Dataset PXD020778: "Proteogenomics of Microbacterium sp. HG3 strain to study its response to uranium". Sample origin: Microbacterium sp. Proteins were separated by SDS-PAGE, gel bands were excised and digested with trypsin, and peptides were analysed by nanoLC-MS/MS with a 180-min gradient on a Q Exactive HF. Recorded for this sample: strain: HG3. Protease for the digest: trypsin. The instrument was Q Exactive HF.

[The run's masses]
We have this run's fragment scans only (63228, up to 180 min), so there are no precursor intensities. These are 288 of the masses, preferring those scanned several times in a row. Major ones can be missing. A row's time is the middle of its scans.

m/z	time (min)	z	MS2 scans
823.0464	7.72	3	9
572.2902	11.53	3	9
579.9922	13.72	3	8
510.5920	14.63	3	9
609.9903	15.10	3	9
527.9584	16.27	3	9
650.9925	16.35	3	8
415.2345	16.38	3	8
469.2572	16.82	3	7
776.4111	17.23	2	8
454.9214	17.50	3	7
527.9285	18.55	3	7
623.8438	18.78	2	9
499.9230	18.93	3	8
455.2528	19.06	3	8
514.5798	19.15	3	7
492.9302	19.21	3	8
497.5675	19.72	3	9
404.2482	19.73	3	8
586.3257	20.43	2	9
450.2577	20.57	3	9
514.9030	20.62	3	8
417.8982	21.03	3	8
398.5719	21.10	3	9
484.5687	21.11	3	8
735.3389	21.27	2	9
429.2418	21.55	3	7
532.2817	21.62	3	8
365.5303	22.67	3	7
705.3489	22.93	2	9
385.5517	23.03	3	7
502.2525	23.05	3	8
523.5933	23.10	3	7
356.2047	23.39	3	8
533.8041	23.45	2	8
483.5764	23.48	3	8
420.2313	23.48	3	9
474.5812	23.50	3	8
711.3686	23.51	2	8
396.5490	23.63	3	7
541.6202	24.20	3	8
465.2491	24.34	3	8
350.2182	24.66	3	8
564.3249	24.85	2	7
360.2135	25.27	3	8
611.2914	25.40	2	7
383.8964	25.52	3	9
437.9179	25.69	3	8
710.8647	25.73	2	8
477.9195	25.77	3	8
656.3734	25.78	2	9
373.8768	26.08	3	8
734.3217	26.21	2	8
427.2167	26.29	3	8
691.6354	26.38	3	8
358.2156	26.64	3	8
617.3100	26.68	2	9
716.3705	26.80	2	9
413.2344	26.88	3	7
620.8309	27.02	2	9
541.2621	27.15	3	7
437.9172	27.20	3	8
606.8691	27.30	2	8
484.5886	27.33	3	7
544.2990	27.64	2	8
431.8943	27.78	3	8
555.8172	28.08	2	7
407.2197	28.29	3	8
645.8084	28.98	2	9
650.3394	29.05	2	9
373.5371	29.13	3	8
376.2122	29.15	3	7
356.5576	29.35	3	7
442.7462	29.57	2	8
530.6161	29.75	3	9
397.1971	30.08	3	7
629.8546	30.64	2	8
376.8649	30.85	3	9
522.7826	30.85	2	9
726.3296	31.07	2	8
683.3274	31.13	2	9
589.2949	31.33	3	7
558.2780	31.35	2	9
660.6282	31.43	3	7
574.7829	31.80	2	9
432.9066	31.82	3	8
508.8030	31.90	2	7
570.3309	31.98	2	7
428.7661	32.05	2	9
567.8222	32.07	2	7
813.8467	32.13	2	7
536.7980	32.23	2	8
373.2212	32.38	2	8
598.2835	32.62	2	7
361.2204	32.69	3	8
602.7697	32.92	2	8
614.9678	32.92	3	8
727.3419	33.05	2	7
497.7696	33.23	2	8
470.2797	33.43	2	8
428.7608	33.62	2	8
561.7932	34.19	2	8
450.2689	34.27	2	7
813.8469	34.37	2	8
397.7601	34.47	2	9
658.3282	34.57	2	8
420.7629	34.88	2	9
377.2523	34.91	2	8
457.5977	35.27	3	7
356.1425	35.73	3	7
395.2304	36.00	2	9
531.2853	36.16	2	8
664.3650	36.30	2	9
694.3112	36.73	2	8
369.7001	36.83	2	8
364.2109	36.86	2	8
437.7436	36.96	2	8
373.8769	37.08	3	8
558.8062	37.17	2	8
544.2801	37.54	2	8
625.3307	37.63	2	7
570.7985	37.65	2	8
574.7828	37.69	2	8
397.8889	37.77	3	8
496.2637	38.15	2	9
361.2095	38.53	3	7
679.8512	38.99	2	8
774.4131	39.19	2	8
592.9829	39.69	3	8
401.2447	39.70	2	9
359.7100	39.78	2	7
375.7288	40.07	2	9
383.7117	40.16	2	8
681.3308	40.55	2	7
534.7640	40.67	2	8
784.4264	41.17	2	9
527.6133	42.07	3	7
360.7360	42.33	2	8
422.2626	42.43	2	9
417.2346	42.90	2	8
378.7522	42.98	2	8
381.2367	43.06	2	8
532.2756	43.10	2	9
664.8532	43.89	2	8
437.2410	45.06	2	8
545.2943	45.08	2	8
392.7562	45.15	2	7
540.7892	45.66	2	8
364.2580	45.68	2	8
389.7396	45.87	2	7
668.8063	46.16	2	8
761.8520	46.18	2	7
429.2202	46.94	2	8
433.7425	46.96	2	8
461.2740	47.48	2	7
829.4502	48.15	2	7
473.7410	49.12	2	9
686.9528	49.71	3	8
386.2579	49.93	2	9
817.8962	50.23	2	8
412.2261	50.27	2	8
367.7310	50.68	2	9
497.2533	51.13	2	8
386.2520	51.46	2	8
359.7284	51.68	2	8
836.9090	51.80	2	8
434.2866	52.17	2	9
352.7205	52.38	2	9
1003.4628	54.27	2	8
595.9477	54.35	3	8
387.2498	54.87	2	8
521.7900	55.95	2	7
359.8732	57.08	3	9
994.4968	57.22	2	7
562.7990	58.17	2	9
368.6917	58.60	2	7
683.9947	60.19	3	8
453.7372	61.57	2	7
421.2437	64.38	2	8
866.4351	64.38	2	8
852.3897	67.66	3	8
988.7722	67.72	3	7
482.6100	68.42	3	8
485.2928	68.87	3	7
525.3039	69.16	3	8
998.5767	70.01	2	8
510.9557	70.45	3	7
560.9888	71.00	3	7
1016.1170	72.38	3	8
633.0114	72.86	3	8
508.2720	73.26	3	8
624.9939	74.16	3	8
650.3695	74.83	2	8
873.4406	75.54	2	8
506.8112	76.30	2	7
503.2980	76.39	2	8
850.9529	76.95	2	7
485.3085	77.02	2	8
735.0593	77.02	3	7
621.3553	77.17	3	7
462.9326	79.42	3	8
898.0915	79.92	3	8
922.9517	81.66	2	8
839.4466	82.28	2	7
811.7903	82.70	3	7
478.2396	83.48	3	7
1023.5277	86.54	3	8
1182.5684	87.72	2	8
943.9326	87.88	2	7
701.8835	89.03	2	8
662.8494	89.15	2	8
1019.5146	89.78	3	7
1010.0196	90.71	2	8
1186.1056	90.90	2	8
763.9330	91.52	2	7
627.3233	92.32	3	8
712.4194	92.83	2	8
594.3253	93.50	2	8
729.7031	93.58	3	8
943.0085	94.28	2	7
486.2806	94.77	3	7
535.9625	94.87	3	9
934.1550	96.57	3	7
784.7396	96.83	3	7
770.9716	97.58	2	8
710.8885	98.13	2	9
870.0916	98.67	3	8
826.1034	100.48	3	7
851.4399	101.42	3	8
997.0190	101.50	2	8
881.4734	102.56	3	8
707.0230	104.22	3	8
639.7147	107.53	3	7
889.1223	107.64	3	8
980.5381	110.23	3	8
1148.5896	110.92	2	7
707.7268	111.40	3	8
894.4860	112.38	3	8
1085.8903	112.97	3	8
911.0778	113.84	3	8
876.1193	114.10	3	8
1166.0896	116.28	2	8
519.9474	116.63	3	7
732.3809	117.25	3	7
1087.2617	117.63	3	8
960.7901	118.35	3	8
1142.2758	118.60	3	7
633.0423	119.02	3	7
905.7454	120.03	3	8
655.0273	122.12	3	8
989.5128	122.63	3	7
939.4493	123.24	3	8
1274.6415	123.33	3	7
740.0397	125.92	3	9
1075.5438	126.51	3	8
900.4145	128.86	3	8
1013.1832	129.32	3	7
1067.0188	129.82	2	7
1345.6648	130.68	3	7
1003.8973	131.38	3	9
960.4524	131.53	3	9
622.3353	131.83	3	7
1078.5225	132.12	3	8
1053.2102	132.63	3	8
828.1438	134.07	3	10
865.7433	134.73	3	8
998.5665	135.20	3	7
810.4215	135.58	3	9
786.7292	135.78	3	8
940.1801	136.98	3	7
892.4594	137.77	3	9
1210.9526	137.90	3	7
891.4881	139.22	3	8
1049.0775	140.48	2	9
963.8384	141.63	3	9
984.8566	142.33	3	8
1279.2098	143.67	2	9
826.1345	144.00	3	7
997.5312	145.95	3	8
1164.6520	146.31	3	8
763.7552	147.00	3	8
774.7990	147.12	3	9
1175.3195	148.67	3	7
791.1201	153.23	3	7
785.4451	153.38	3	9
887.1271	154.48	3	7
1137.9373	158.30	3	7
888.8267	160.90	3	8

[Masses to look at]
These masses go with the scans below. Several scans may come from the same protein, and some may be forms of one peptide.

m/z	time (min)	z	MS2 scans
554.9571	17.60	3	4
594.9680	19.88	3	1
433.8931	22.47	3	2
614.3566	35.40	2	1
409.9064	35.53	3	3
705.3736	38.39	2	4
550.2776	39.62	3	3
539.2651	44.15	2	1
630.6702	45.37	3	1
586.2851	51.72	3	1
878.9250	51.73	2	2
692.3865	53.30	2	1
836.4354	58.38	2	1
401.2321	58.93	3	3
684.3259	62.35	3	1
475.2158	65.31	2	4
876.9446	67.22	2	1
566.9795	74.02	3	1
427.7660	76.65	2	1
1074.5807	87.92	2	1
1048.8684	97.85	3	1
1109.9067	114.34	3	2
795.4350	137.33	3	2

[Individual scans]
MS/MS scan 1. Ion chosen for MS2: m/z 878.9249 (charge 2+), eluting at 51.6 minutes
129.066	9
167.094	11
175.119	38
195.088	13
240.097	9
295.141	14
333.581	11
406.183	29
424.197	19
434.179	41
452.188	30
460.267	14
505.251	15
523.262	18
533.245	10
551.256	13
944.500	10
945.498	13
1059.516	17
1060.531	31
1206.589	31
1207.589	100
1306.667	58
Proposed peptide: EQGHVFDQEGAVWVR (confidence 0.90)
Peak assignments: 175.119 -> y1+ | 240.097 -> b2-H2O+ | 424.197 -> a4+ | 434.179 -> b4-H2O+ | 452.188 -> b4+ | 460.267 -> y3+ | 523.262 -> a5+ | 533.245 -> b5-H2O+ | 551.256 -> b5+ | 944.500 -> y8+ | 1059.516 -> y9+ | 1206.589 -> y10+

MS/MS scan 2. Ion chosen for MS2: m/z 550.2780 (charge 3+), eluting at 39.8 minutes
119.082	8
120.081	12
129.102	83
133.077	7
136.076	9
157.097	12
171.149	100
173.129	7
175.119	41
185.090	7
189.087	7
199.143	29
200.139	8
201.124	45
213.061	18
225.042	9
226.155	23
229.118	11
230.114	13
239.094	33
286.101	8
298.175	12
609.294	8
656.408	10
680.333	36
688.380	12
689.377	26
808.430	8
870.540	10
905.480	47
Proposed peptide: VVDLSDDPKASAFER (confidence 0.90)
Peak assignments: 120.081 -> immonium F | 171.149 -> a2+ | 173.129 -> LS-CO internal | 175.119 -> y1+ | 199.143 -> b2+ | 200.139 -> KA internal | 201.124 -> LS internal | 226.155 -> PK internal | 229.118 -> DL internal | 230.114 -> ASA internal | 609.294 -> y5+ | 680.333 -> y6+ | 808.430 -> y7+ | 905.480 -> y8+

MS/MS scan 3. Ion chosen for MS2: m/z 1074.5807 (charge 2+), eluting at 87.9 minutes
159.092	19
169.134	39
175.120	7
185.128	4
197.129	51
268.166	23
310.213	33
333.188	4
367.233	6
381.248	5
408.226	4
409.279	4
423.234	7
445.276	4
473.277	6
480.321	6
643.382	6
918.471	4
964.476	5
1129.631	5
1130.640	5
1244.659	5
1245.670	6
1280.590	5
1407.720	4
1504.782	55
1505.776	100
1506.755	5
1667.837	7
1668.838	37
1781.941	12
Proposed peptide: none found

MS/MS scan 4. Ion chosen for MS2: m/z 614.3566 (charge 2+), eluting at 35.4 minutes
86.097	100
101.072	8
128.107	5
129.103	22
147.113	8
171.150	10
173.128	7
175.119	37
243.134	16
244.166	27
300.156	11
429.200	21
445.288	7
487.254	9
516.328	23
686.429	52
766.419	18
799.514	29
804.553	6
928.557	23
Proposed peptide: ADIELAVAAAKR (confidence 0.99)
Peak assignments: 86.097 -> immonium L/I | 175.119 -> y1+ | 243.134 -> IE internal | 300.156 -> b3+ | 429.200 -> b4+ | 445.288 -> y4+ | 516.328 -> y5+ | 686.429 -> y7+ | 799.514 -> y8+ | 928.557 -> y9+

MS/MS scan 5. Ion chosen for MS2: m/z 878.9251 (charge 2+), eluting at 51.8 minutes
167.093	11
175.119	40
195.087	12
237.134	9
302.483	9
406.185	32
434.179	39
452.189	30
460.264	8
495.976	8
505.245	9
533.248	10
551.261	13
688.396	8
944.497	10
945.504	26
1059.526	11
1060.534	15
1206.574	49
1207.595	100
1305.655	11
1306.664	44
Same precursor as scan 1 and at about the same time. Recurring here: that scan's b4+, b5+, y1+, y3+, y8+, y9+ and y10+.
Proposed peptide: EQGHVFDQEGAVWVR (confidence 0.90)
Peak assignments: 167.093 -> GH-CO internal | 175.119 -> y1+ | 195.087 -> GH internal | 237.134 -> HV internal | 434.179 -> b4-H2O+ | 452.189 -> b4+ | 460.264 -> y3+ | 533.248 -> b5-H2O+ | 551.261 -> b5+ | 944.497 -> y8+ | 1059.526 -> y9+ | 1060.534 -> y9+ M+1 | 1206.574 -> y10+ | 1305.655 -> y11+

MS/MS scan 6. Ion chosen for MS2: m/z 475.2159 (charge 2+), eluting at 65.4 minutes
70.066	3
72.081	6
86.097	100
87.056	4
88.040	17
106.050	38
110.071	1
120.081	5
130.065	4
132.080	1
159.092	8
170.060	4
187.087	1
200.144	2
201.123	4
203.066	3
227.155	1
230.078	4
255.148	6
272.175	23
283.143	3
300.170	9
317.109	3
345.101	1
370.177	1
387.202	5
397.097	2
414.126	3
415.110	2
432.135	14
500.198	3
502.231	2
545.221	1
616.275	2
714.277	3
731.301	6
Proposed peptide: WLSDNDLS (confidence 0.99)
Peak assignments: 86.097 -> immonium L/I | 87.056 -> immonium N | 88.040 -> y1-H2O+ | 106.050 -> y1+ | 159.092 -> immonium W | 201.123 -> y2-H2O+ | 203.066 -> SD internal | 230.078 -> DN internal | 272.175 -> a2+ | 300.170 -> b2+ | 317.109 -> SDN internal | 387.202 -> b3+ | 432.135 -> SDND internal | 502.231 -> b4+ | 545.221 -> y5-H2O+ | 616.275 -> b5+ | 714.277 -> b6-NH3+ | 731.301 -> b6+

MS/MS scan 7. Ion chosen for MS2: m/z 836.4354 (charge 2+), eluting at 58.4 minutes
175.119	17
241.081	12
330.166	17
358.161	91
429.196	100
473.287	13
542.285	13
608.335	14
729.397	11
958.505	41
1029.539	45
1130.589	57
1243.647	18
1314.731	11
Proposed peptide: [Acetyl]-TDVALTATQQQAVQR (confidence 0.99)
Peak assignments: 175.119 -> y1+ | 241.081 -> b2-H2O+ | 330.166 -> a3+ | 358.161 -> b3+ | 429.196 -> b4+ | 473.287 -> y4+ | 542.285 -> b5+ | 729.397 -> y6+ | 958.505 -> y8+ | 1029.539 -> y9+ | 1130.589 -> y10+ | 1314.731 -> y12+

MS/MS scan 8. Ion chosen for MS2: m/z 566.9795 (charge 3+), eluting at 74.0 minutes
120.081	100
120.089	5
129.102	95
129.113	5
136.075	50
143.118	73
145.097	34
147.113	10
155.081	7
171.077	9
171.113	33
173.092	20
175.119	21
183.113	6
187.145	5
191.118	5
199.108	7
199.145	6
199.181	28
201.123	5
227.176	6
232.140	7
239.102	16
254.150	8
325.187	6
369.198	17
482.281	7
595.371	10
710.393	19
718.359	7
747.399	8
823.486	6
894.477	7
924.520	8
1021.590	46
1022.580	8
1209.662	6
Proposed peptide: AVTAFSTPTLDLLHGR (confidence 0.99)
Peak assignments: 120.081 -> immonium F | 129.113 -> immonium R | 143.118 -> a2+ | 145.097 -> TA-CO internal | 155.081 -> TA-H2O internal | 171.113 -> b2+ | 173.092 -> TA internal | 175.119 -> y1+ | 183.113 -> VT-H2O internal | 199.108 -> TP internal | 199.181 -> LL-CO internal | 201.123 -> VT internal | 227.176 -> LL internal | 232.140 -> y2+ | 254.150 -> b3-H2O+ | 325.187 -> b4-H2O+ | 369.198 -> y3+ | 482.281 -> y4+ | 595.371 -> y5+ | 710.393 -> y6+ | 823.486 -> y7+ | 924.520 -> y8+ | 1021.590 -> y9+ | 1209.662 -> y11+

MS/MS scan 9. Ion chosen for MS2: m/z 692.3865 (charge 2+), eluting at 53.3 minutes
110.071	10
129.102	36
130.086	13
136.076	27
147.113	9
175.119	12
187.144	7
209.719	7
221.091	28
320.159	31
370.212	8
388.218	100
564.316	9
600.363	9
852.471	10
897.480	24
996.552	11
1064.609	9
Proposed peptide: YGVLVDHLVPGSK (confidence 0.99)
Peak assignments: 110.071 -> immonium H | 129.102 -> y1-H2O+ | 130.086 -> y1-NH3+ | 136.076 -> immonium Y | 147.113 -> y1+ | 221.091 -> b2+ | 320.159 -> b3+ | 370.212 -> y4-H2O+ | 388.218 -> y4+ | 600.363 -> y6+ | 897.480 -> b8+ | 996.552 -> b9+ | 1064.609 -> y10+

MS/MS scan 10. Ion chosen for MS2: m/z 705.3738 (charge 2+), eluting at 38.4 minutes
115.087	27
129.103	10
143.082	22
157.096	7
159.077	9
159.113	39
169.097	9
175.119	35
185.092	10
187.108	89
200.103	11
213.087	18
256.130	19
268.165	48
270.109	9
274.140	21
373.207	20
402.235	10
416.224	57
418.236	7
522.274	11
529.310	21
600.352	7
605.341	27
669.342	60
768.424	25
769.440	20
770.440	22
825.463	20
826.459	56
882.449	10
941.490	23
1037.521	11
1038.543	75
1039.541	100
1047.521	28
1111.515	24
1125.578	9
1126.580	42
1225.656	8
Proposed peptide: VSVSPDGPAALPSGR (confidence 0.99)
Peak assignments: 159.113 -> a2+ | 169.097 -> b2-H2O+ | 175.119 -> y1+ | 187.108 -> b2+ | 256.130 -> SVS-H2O internal | 268.165 -> b3-H2O+ | 270.109 -> PDG internal | 274.140 -> SVS internal | 373.207 -> b4+ | 416.224 -> y4+ | 529.310 -> y5+ | 600.352 -> y6+ | 768.424 -> y8+ | 825.463 -> y9+ | 1037.521 -> y11+

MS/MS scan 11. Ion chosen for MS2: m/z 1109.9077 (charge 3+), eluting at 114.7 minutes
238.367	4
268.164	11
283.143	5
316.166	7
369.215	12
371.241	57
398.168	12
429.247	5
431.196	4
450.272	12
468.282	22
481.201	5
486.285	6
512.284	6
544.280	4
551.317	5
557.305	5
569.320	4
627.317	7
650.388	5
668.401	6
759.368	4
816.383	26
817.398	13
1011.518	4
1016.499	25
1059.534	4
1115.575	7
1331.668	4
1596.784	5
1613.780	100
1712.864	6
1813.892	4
Proposed peptide: ATLTVTVEGVDPFAITVPANDTVSLGSDADPVR (confidence 0.90)
Peak assignments: 268.164 -> b3-H2O+ | 283.143 -> PAN internal | 316.166 -> PFA internal | 369.215 -> b4-H2O+ | 371.241 -> y3+ | 398.168 -> PAND internal | 429.247 -> PFAI internal | 431.196 -> DPFA internal | 468.282 -> b5-H2O+ | 486.285 -> b5+ | 557.305 -> y5+ | 569.320 -> b6-H2O+ | 668.401 -> b7-H2O+ | 759.368 -> y7+ | 816.383 -> y8+ | 1016.499 -> y10+ | 1115.575 -> y11+ | 1331.668 -> y13+ | 1613.780 -> y16+ | 1712.864 -> y17+ | 1813.892 -> y18+

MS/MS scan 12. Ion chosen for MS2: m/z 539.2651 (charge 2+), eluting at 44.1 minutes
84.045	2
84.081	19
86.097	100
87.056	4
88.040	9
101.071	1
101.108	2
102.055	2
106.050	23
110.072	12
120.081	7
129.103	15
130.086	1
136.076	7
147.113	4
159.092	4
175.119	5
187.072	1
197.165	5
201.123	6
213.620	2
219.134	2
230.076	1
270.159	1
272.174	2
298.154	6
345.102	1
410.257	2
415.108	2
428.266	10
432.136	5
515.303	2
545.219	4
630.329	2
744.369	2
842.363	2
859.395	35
Compared with scan 6, the neutral mass is about 128.10 Da heavier. The peaks in common include scan 6's y1+. Moved by the same mass: that scan's b2+ to 428.266 (b3+ here), b3+ to 515.303 (b4+ here), b4+ to 630.329 (b5+ here), b5+ to 744.369 (b6+ here), b6+ to 859.395 (b7+ here).
Proposed peptide: KWLSDNDLS (confidence 0.99)
Peak assignments: 84.081 -> immonium K-NH3 | 86.097 -> immonium L/I | 87.056 -> immonium N | 88.040 -> y1-H2O+ | 101.108 -> a1+ | 106.050 -> y1+ | 159.092 -> immonium W | 201.123 -> y2-H2O+ | 219.134 -> y2+ | 230.076 -> DN internal | 298.154 -> b2-NH3+ | 410.257 -> b3-H2O+ | 428.266 -> b3+ | 432.136 -> SDND internal | 515.303 -> b4+ | 545.219 -> y5-H2O+ | 630.329 -> b5+ | 744.369 -> b6+ | 842.363 -> b7-NH3+ | 859.395 -> b7+

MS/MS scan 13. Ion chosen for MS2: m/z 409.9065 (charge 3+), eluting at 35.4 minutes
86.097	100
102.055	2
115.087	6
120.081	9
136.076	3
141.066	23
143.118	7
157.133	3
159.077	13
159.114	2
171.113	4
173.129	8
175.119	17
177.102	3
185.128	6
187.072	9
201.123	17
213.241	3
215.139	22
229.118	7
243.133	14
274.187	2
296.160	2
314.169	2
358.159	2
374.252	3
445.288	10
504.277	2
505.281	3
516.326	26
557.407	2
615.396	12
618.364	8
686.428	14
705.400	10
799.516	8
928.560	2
The same neutral mass as scan 4, in a different charge state and at about the same time. Shared peaks include scan 4's y1+, y4+, y5+, y7+, y8+ and y9+.
Proposed peptide: ADIELAVAAAKR (confidence 0.99)
Peak assignments: 86.097 -> immonium L/I | 102.055 -> immonium E | 143.118 -> AV-CO internal | 157.133 -> LA-CO internal | 159.077 -> a2+ | 171.113 -> AV internal | 175.119 -> y1+ | 185.128 -> LA internal | 187.072 -> b2+ | 201.123 -> DI-CO internal | 215.139 -> IE-CO internal | 229.118 -> DI internal | 243.133 -> IE internal | 296.160 -> ELA-H2O internal | 314.169 -> ELA internal | 358.159 -> DIE internal | 374.252 -> y3+ | 445.288 -> y4+ | 516.326 -> y5+ | 615.396 -> y6+ | 686.428 -> y7+ | 799.516 -> y8+ | 928.560 -> y9+

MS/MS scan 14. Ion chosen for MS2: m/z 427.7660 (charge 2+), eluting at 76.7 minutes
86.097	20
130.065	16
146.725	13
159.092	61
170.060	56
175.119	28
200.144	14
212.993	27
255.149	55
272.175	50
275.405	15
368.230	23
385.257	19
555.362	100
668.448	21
Proposed peptide: WLGLPIR (confidence 0.65) or WLAVPLR (confidence 0.20)
Peak assignments (best match): 86.097 -> immonium L/I | 159.092 -> immonium W | 175.119 -> y1+ | 272.175 -> a2+ | 368.230 -> y3-NH3+ | 385.257 -> y3+ | 555.362 -> y5+ | 668.448 -> y6+

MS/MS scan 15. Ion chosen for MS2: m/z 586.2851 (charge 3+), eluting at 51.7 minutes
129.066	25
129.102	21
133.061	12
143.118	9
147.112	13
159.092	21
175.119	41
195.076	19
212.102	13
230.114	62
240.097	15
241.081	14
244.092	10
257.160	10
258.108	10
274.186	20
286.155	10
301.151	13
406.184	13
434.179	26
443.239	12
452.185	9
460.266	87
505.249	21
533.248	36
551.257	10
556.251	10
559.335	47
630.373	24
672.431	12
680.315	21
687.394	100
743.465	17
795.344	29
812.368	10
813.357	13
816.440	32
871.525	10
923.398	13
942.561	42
The same neutral mass as scan 1, at another charge and at about the same time. The peaks in common include scan 1's b4+, b5+, y1+ and y3+.
Proposed peptide: EQGHVFDQEGAVWVR (confidence 0.99)
Peak assignments: 129.066 -> GA internal | 159.092 -> immonium W | 175.119 -> y1+ | 230.114 -> a2+ | 240.097 -> b2-H2O+ | 241.081 -> b2-NH3+ | 244.092 -> DQ internal | 257.160 -> y2-NH3+ | 258.108 -> b2+ | 274.186 -> y2+ | 286.155 -> VW internal | 434.179 -> b4-H2O+ | 443.239 -> y3-NH3+ | 452.185 -> b4+ | 460.266 -> y3+ | 533.248 -> b5-H2O+ | 551.257 -> b5+ | 559.335 -> y4+ | 630.373 -> y5+ | 680.315 -> b6-H2O+ | 687.394 -> y6+ | 795.344 -> b7-H2O+ | 813.357 -> b7+ | 816.440 -> y7+ | 923.398 -> b8-H2O+
Probable second peptide in the scan: TQAQAAIDLIK (2+, m/z 586.34): 147.112 -> y1+ | 301.151 -> b3+ | 672.431 -> y6+ | 743.465 -> y7+ | 871.525 -> y8+ | 942.561 -> y9+

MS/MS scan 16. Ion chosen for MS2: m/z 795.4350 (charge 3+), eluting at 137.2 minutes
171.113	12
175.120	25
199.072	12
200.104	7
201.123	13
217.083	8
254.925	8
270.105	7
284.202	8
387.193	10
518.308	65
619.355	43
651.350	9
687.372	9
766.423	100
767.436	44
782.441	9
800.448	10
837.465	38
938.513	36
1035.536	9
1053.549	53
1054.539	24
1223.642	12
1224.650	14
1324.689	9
Proposed peptide: LSSTGAAVLLFTGIDTAFTPVFR (confidence 0.99)
Peak assignments: 171.113 -> AV internal | 175.120 -> y1+ | 199.072 -> DT-H2O internal | 200.104 -> GAA internal | 201.123 -> b2+ | 217.083 -> DT internal | 518.308 -> y4+ | 619.355 -> y5+ | 687.372 -> b8+ | 766.423 -> y6+ | 782.441 -> b9-H2O+ | 800.448 -> b9+ | 837.465 -> y7+ | 938.513 -> y8+ | 1035.536 -> y9-H2O+ | 1053.549 -> y9+ | 1223.642 -> y11+ | 1224.650 -> y11+ M+1 | 1324.689 -> y12+

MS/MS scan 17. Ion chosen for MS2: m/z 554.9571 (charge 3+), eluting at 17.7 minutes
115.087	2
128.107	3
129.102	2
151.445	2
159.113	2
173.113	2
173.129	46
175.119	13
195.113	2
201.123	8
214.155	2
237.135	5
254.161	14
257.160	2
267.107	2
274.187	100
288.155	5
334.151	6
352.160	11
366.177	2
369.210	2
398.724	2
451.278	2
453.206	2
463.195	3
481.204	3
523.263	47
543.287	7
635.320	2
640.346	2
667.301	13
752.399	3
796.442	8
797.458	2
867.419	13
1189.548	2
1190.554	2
Proposed peptide: TVSVEHVDPRPGDVR (confidence 0.99)
Peak assignments: 173.129 -> a2+ | 175.119 -> y1+ | 195.113 -> y3++ | 201.123 -> b2+ | 237.135 -> HV internal | 254.161 -> PR internal | 257.160 -> y2-NH3+ | 267.107 -> EH internal | 274.187 -> y2+ | 288.155 -> b3+ | 352.160 -> HVD internal | 366.177 -> VEH internal | 369.210 -> b4-H2O+ | 398.724 -> y7++ | 453.206 -> SVEH internal | 481.204 -> EHVD internal | 523.263 -> PRPGD internal | 543.287 -> y5+ | 635.320 -> b6-H2O+ | 752.399 -> b7+ | 796.442 -> y7+ | 867.419 -> b8+

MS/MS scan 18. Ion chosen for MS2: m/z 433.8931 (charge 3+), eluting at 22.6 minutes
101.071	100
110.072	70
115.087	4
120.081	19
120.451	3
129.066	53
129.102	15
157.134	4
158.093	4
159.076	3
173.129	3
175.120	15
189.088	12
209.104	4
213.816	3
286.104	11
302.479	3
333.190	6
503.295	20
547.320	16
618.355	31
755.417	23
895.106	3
Proposed peptide: GADTSLHAITGTR (confidence 0.99)
Peak assignments: 101.071 -> a2+ | 110.072 -> immonium H | 129.066 -> b2+ | 158.093 -> y1-NH3+ | 159.076 -> TG internal | 175.120 -> y1+ | 189.088 -> TS internal | 209.104 -> HA internal | 333.190 -> y3+ | 547.320 -> y5+ | 618.355 -> y6+ | 755.417 -> y7+

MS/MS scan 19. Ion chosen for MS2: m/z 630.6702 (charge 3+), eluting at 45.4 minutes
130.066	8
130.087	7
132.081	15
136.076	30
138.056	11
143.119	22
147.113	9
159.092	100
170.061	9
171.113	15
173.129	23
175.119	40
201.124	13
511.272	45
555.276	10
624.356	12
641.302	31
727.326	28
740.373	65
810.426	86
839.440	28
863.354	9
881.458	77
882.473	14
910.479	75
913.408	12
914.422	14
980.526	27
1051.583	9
Proposed peptide: SGARPGDVVAVAGELGHAAR (confidence 0.90)
Peak assignments: 143.119 -> VA-CO internal | 171.113 -> VA internal | 175.119 -> y1+ | 511.272 -> y5+ | 624.356 -> y6+ | 641.302 -> b7+ | 740.373 -> b8+ | 810.426 -> y8+ | 839.440 -> b9+ | 881.458 -> y9+ | 910.479 -> b10+ | 980.526 -> y10+ | 1051.583 -> y11+

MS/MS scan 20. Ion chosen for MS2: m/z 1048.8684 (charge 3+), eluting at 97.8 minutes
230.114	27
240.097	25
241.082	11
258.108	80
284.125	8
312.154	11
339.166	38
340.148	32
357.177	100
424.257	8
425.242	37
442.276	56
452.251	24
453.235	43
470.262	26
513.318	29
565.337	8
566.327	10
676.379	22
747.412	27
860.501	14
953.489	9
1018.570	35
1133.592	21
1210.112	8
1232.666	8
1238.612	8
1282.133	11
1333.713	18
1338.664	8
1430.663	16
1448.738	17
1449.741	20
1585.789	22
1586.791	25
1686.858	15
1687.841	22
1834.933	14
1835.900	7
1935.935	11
Proposed peptide: QEVILSGPGESLTFTHDTVDSALAYAPGIR (confidence 0.99)
Peak assignments: 230.114 -> a2+ | 240.097 -> b2-H2O+ | 241.082 -> b2-NH3+ | 258.108 -> b2+ | 284.125 -> PGE internal | 339.166 -> b3-H2O+ | 340.148 -> b3-NH3+ | 357.177 -> b3+ | 442.276 -> y4+ | 452.251 -> b4-H2O+ | 453.235 -> b4-NH3+ | 470.262 -> b4+ | 513.318 -> y5+ | 565.337 -> b5-H2O+ | 676.379 -> y6+ | 747.412 -> y7+ | 860.501 -> y8+ | 1018.570 -> y10+ | 1133.592 -> y11+ | 1232.666 -> y12+ | 1333.713 -> y13+ | 1448.738 -> y14+ | 1449.741 -> y14+ M+1 | 1585.789 -> y15+ | 1586.791 -> y15+ M+1 | 1686.858 -> y16+

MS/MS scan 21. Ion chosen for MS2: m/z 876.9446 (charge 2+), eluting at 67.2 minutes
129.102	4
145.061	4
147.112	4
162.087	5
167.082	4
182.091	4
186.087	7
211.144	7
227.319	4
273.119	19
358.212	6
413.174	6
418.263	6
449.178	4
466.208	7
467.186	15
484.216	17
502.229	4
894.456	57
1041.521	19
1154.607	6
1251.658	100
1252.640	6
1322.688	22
Proposed peptide: GTSGQAPLFPSEYSLAK (confidence 0.90)
Peak assignments: 129.102 -> y1-H2O+ | 145.061 -> SG internal | 147.112 -> y1+ | 186.087 -> GQ internal | 211.144 -> PL internal | 273.119 -> SGQ internal | 358.212 -> PLF internal | 413.174 -> b5-H2O+ | 418.263 -> y4+ | 484.216 -> b6-H2O+ | 502.229 -> b6+ | 894.456 -> y8+ | 1041.521 -> y9+ | 1154.607 -> y10+ | 1251.658 -> y11+ | 1322.688 -> y12+

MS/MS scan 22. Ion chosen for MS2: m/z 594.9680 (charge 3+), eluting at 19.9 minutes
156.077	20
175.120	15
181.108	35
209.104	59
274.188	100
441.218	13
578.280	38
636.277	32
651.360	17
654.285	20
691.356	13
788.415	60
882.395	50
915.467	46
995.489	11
Proposed peptide: HAGETGTIDLPLHERH (confidence 0.99)
Peak assignments: 156.077 -> y1+ | 181.108 -> a2+ | 209.104 -> b2+ | 441.218 -> y3+ | 578.280 -> y4+ | 636.277 -> b7-H2O+ | 654.285 -> b7+ | 788.415 -> y6+ | 882.395 -> b9+ | 995.489 -> b10+

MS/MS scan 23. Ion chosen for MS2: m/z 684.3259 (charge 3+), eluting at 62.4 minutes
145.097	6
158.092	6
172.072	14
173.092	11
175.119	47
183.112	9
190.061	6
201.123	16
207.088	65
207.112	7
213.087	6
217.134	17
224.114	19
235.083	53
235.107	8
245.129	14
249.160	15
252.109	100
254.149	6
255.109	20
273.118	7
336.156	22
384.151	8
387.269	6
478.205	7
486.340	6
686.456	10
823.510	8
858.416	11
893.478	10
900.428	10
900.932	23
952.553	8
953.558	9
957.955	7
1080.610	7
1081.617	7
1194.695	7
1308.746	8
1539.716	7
Proposed peptide: unassigned

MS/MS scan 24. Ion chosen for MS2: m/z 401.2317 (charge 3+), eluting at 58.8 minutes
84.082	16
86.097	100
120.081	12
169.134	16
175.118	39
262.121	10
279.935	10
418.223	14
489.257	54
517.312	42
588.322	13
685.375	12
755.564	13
Proposed peptide: KFQLPVAGWR (confidence 0.99)
Peak assignments: 84.082 -> immonium K-NH3 | 86.097 -> immonium L/I | 120.081 -> immonium F | 175.118 -> y1+ | 418.223 -> y3+ | 489.257 -> y4+ | 517.312 -> b4+ | 588.322 -> y5+ | 685.375 -> y6+

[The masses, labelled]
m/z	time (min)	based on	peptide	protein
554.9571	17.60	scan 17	TVSVEHVDPRPGDVR	-
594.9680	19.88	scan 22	HAGETGTIDLPLHERH	-
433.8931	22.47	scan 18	GADTSLHAITGTR	-
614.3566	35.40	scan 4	ADIELAVAAAKR	-
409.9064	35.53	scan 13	ADIELAVAAAKR	-
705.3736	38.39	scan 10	VSVSPDGPAALPSGR	-
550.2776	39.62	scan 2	VVDLSDDPKASAFER	-
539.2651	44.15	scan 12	KWLSDNDLS	Glycine/betaine ABC transporter permease (A0A4Y4B4G6)
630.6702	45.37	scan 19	SGARPGDVVAVAGELGHAAR	-
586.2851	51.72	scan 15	EQGHVFDQEGAVWVR	-
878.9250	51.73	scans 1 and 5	EQGHVFDQEGAVWVR	-
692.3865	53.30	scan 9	YGVLVDHLVPGSK	-
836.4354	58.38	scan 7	[Acetyl]-TDVALTATQQQAVQR	-
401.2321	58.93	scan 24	KFQLPVAGWR	-
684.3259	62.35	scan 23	unknown	-
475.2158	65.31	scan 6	WLSDNDLS	Glycine/betaine ABC transporter permease (A0A4Y4B4G6)
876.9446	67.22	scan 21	GTSGQAPLFPSEYSLAK	-
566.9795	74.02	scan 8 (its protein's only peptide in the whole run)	AVTAFSTPTLDLLHGR	DUF3375 domain-containing protein (A0AAJ5SFZ4) (rests on one peptide)
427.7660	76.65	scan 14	WLGLPIR (uncertain)	-
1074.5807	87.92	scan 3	unknown	-
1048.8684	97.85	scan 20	QEVILSGPGESLTFTHDTVDSALAYAPGIR	-
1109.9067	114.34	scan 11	ATLTVTVEGVDPFAITVPANDTVSLGSDADPVR	-
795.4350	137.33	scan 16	LSSTGAAVLLFTGIDTAFTPVFR	-

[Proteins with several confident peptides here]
- Scans 6 and 12: 2 peptides of Glycine/betaine ABC transporter permease (MLI01_00620, A0A4Y4B4G6, Microbacterium maritypicum). These scans cover residues 296-304 of its 304 residues.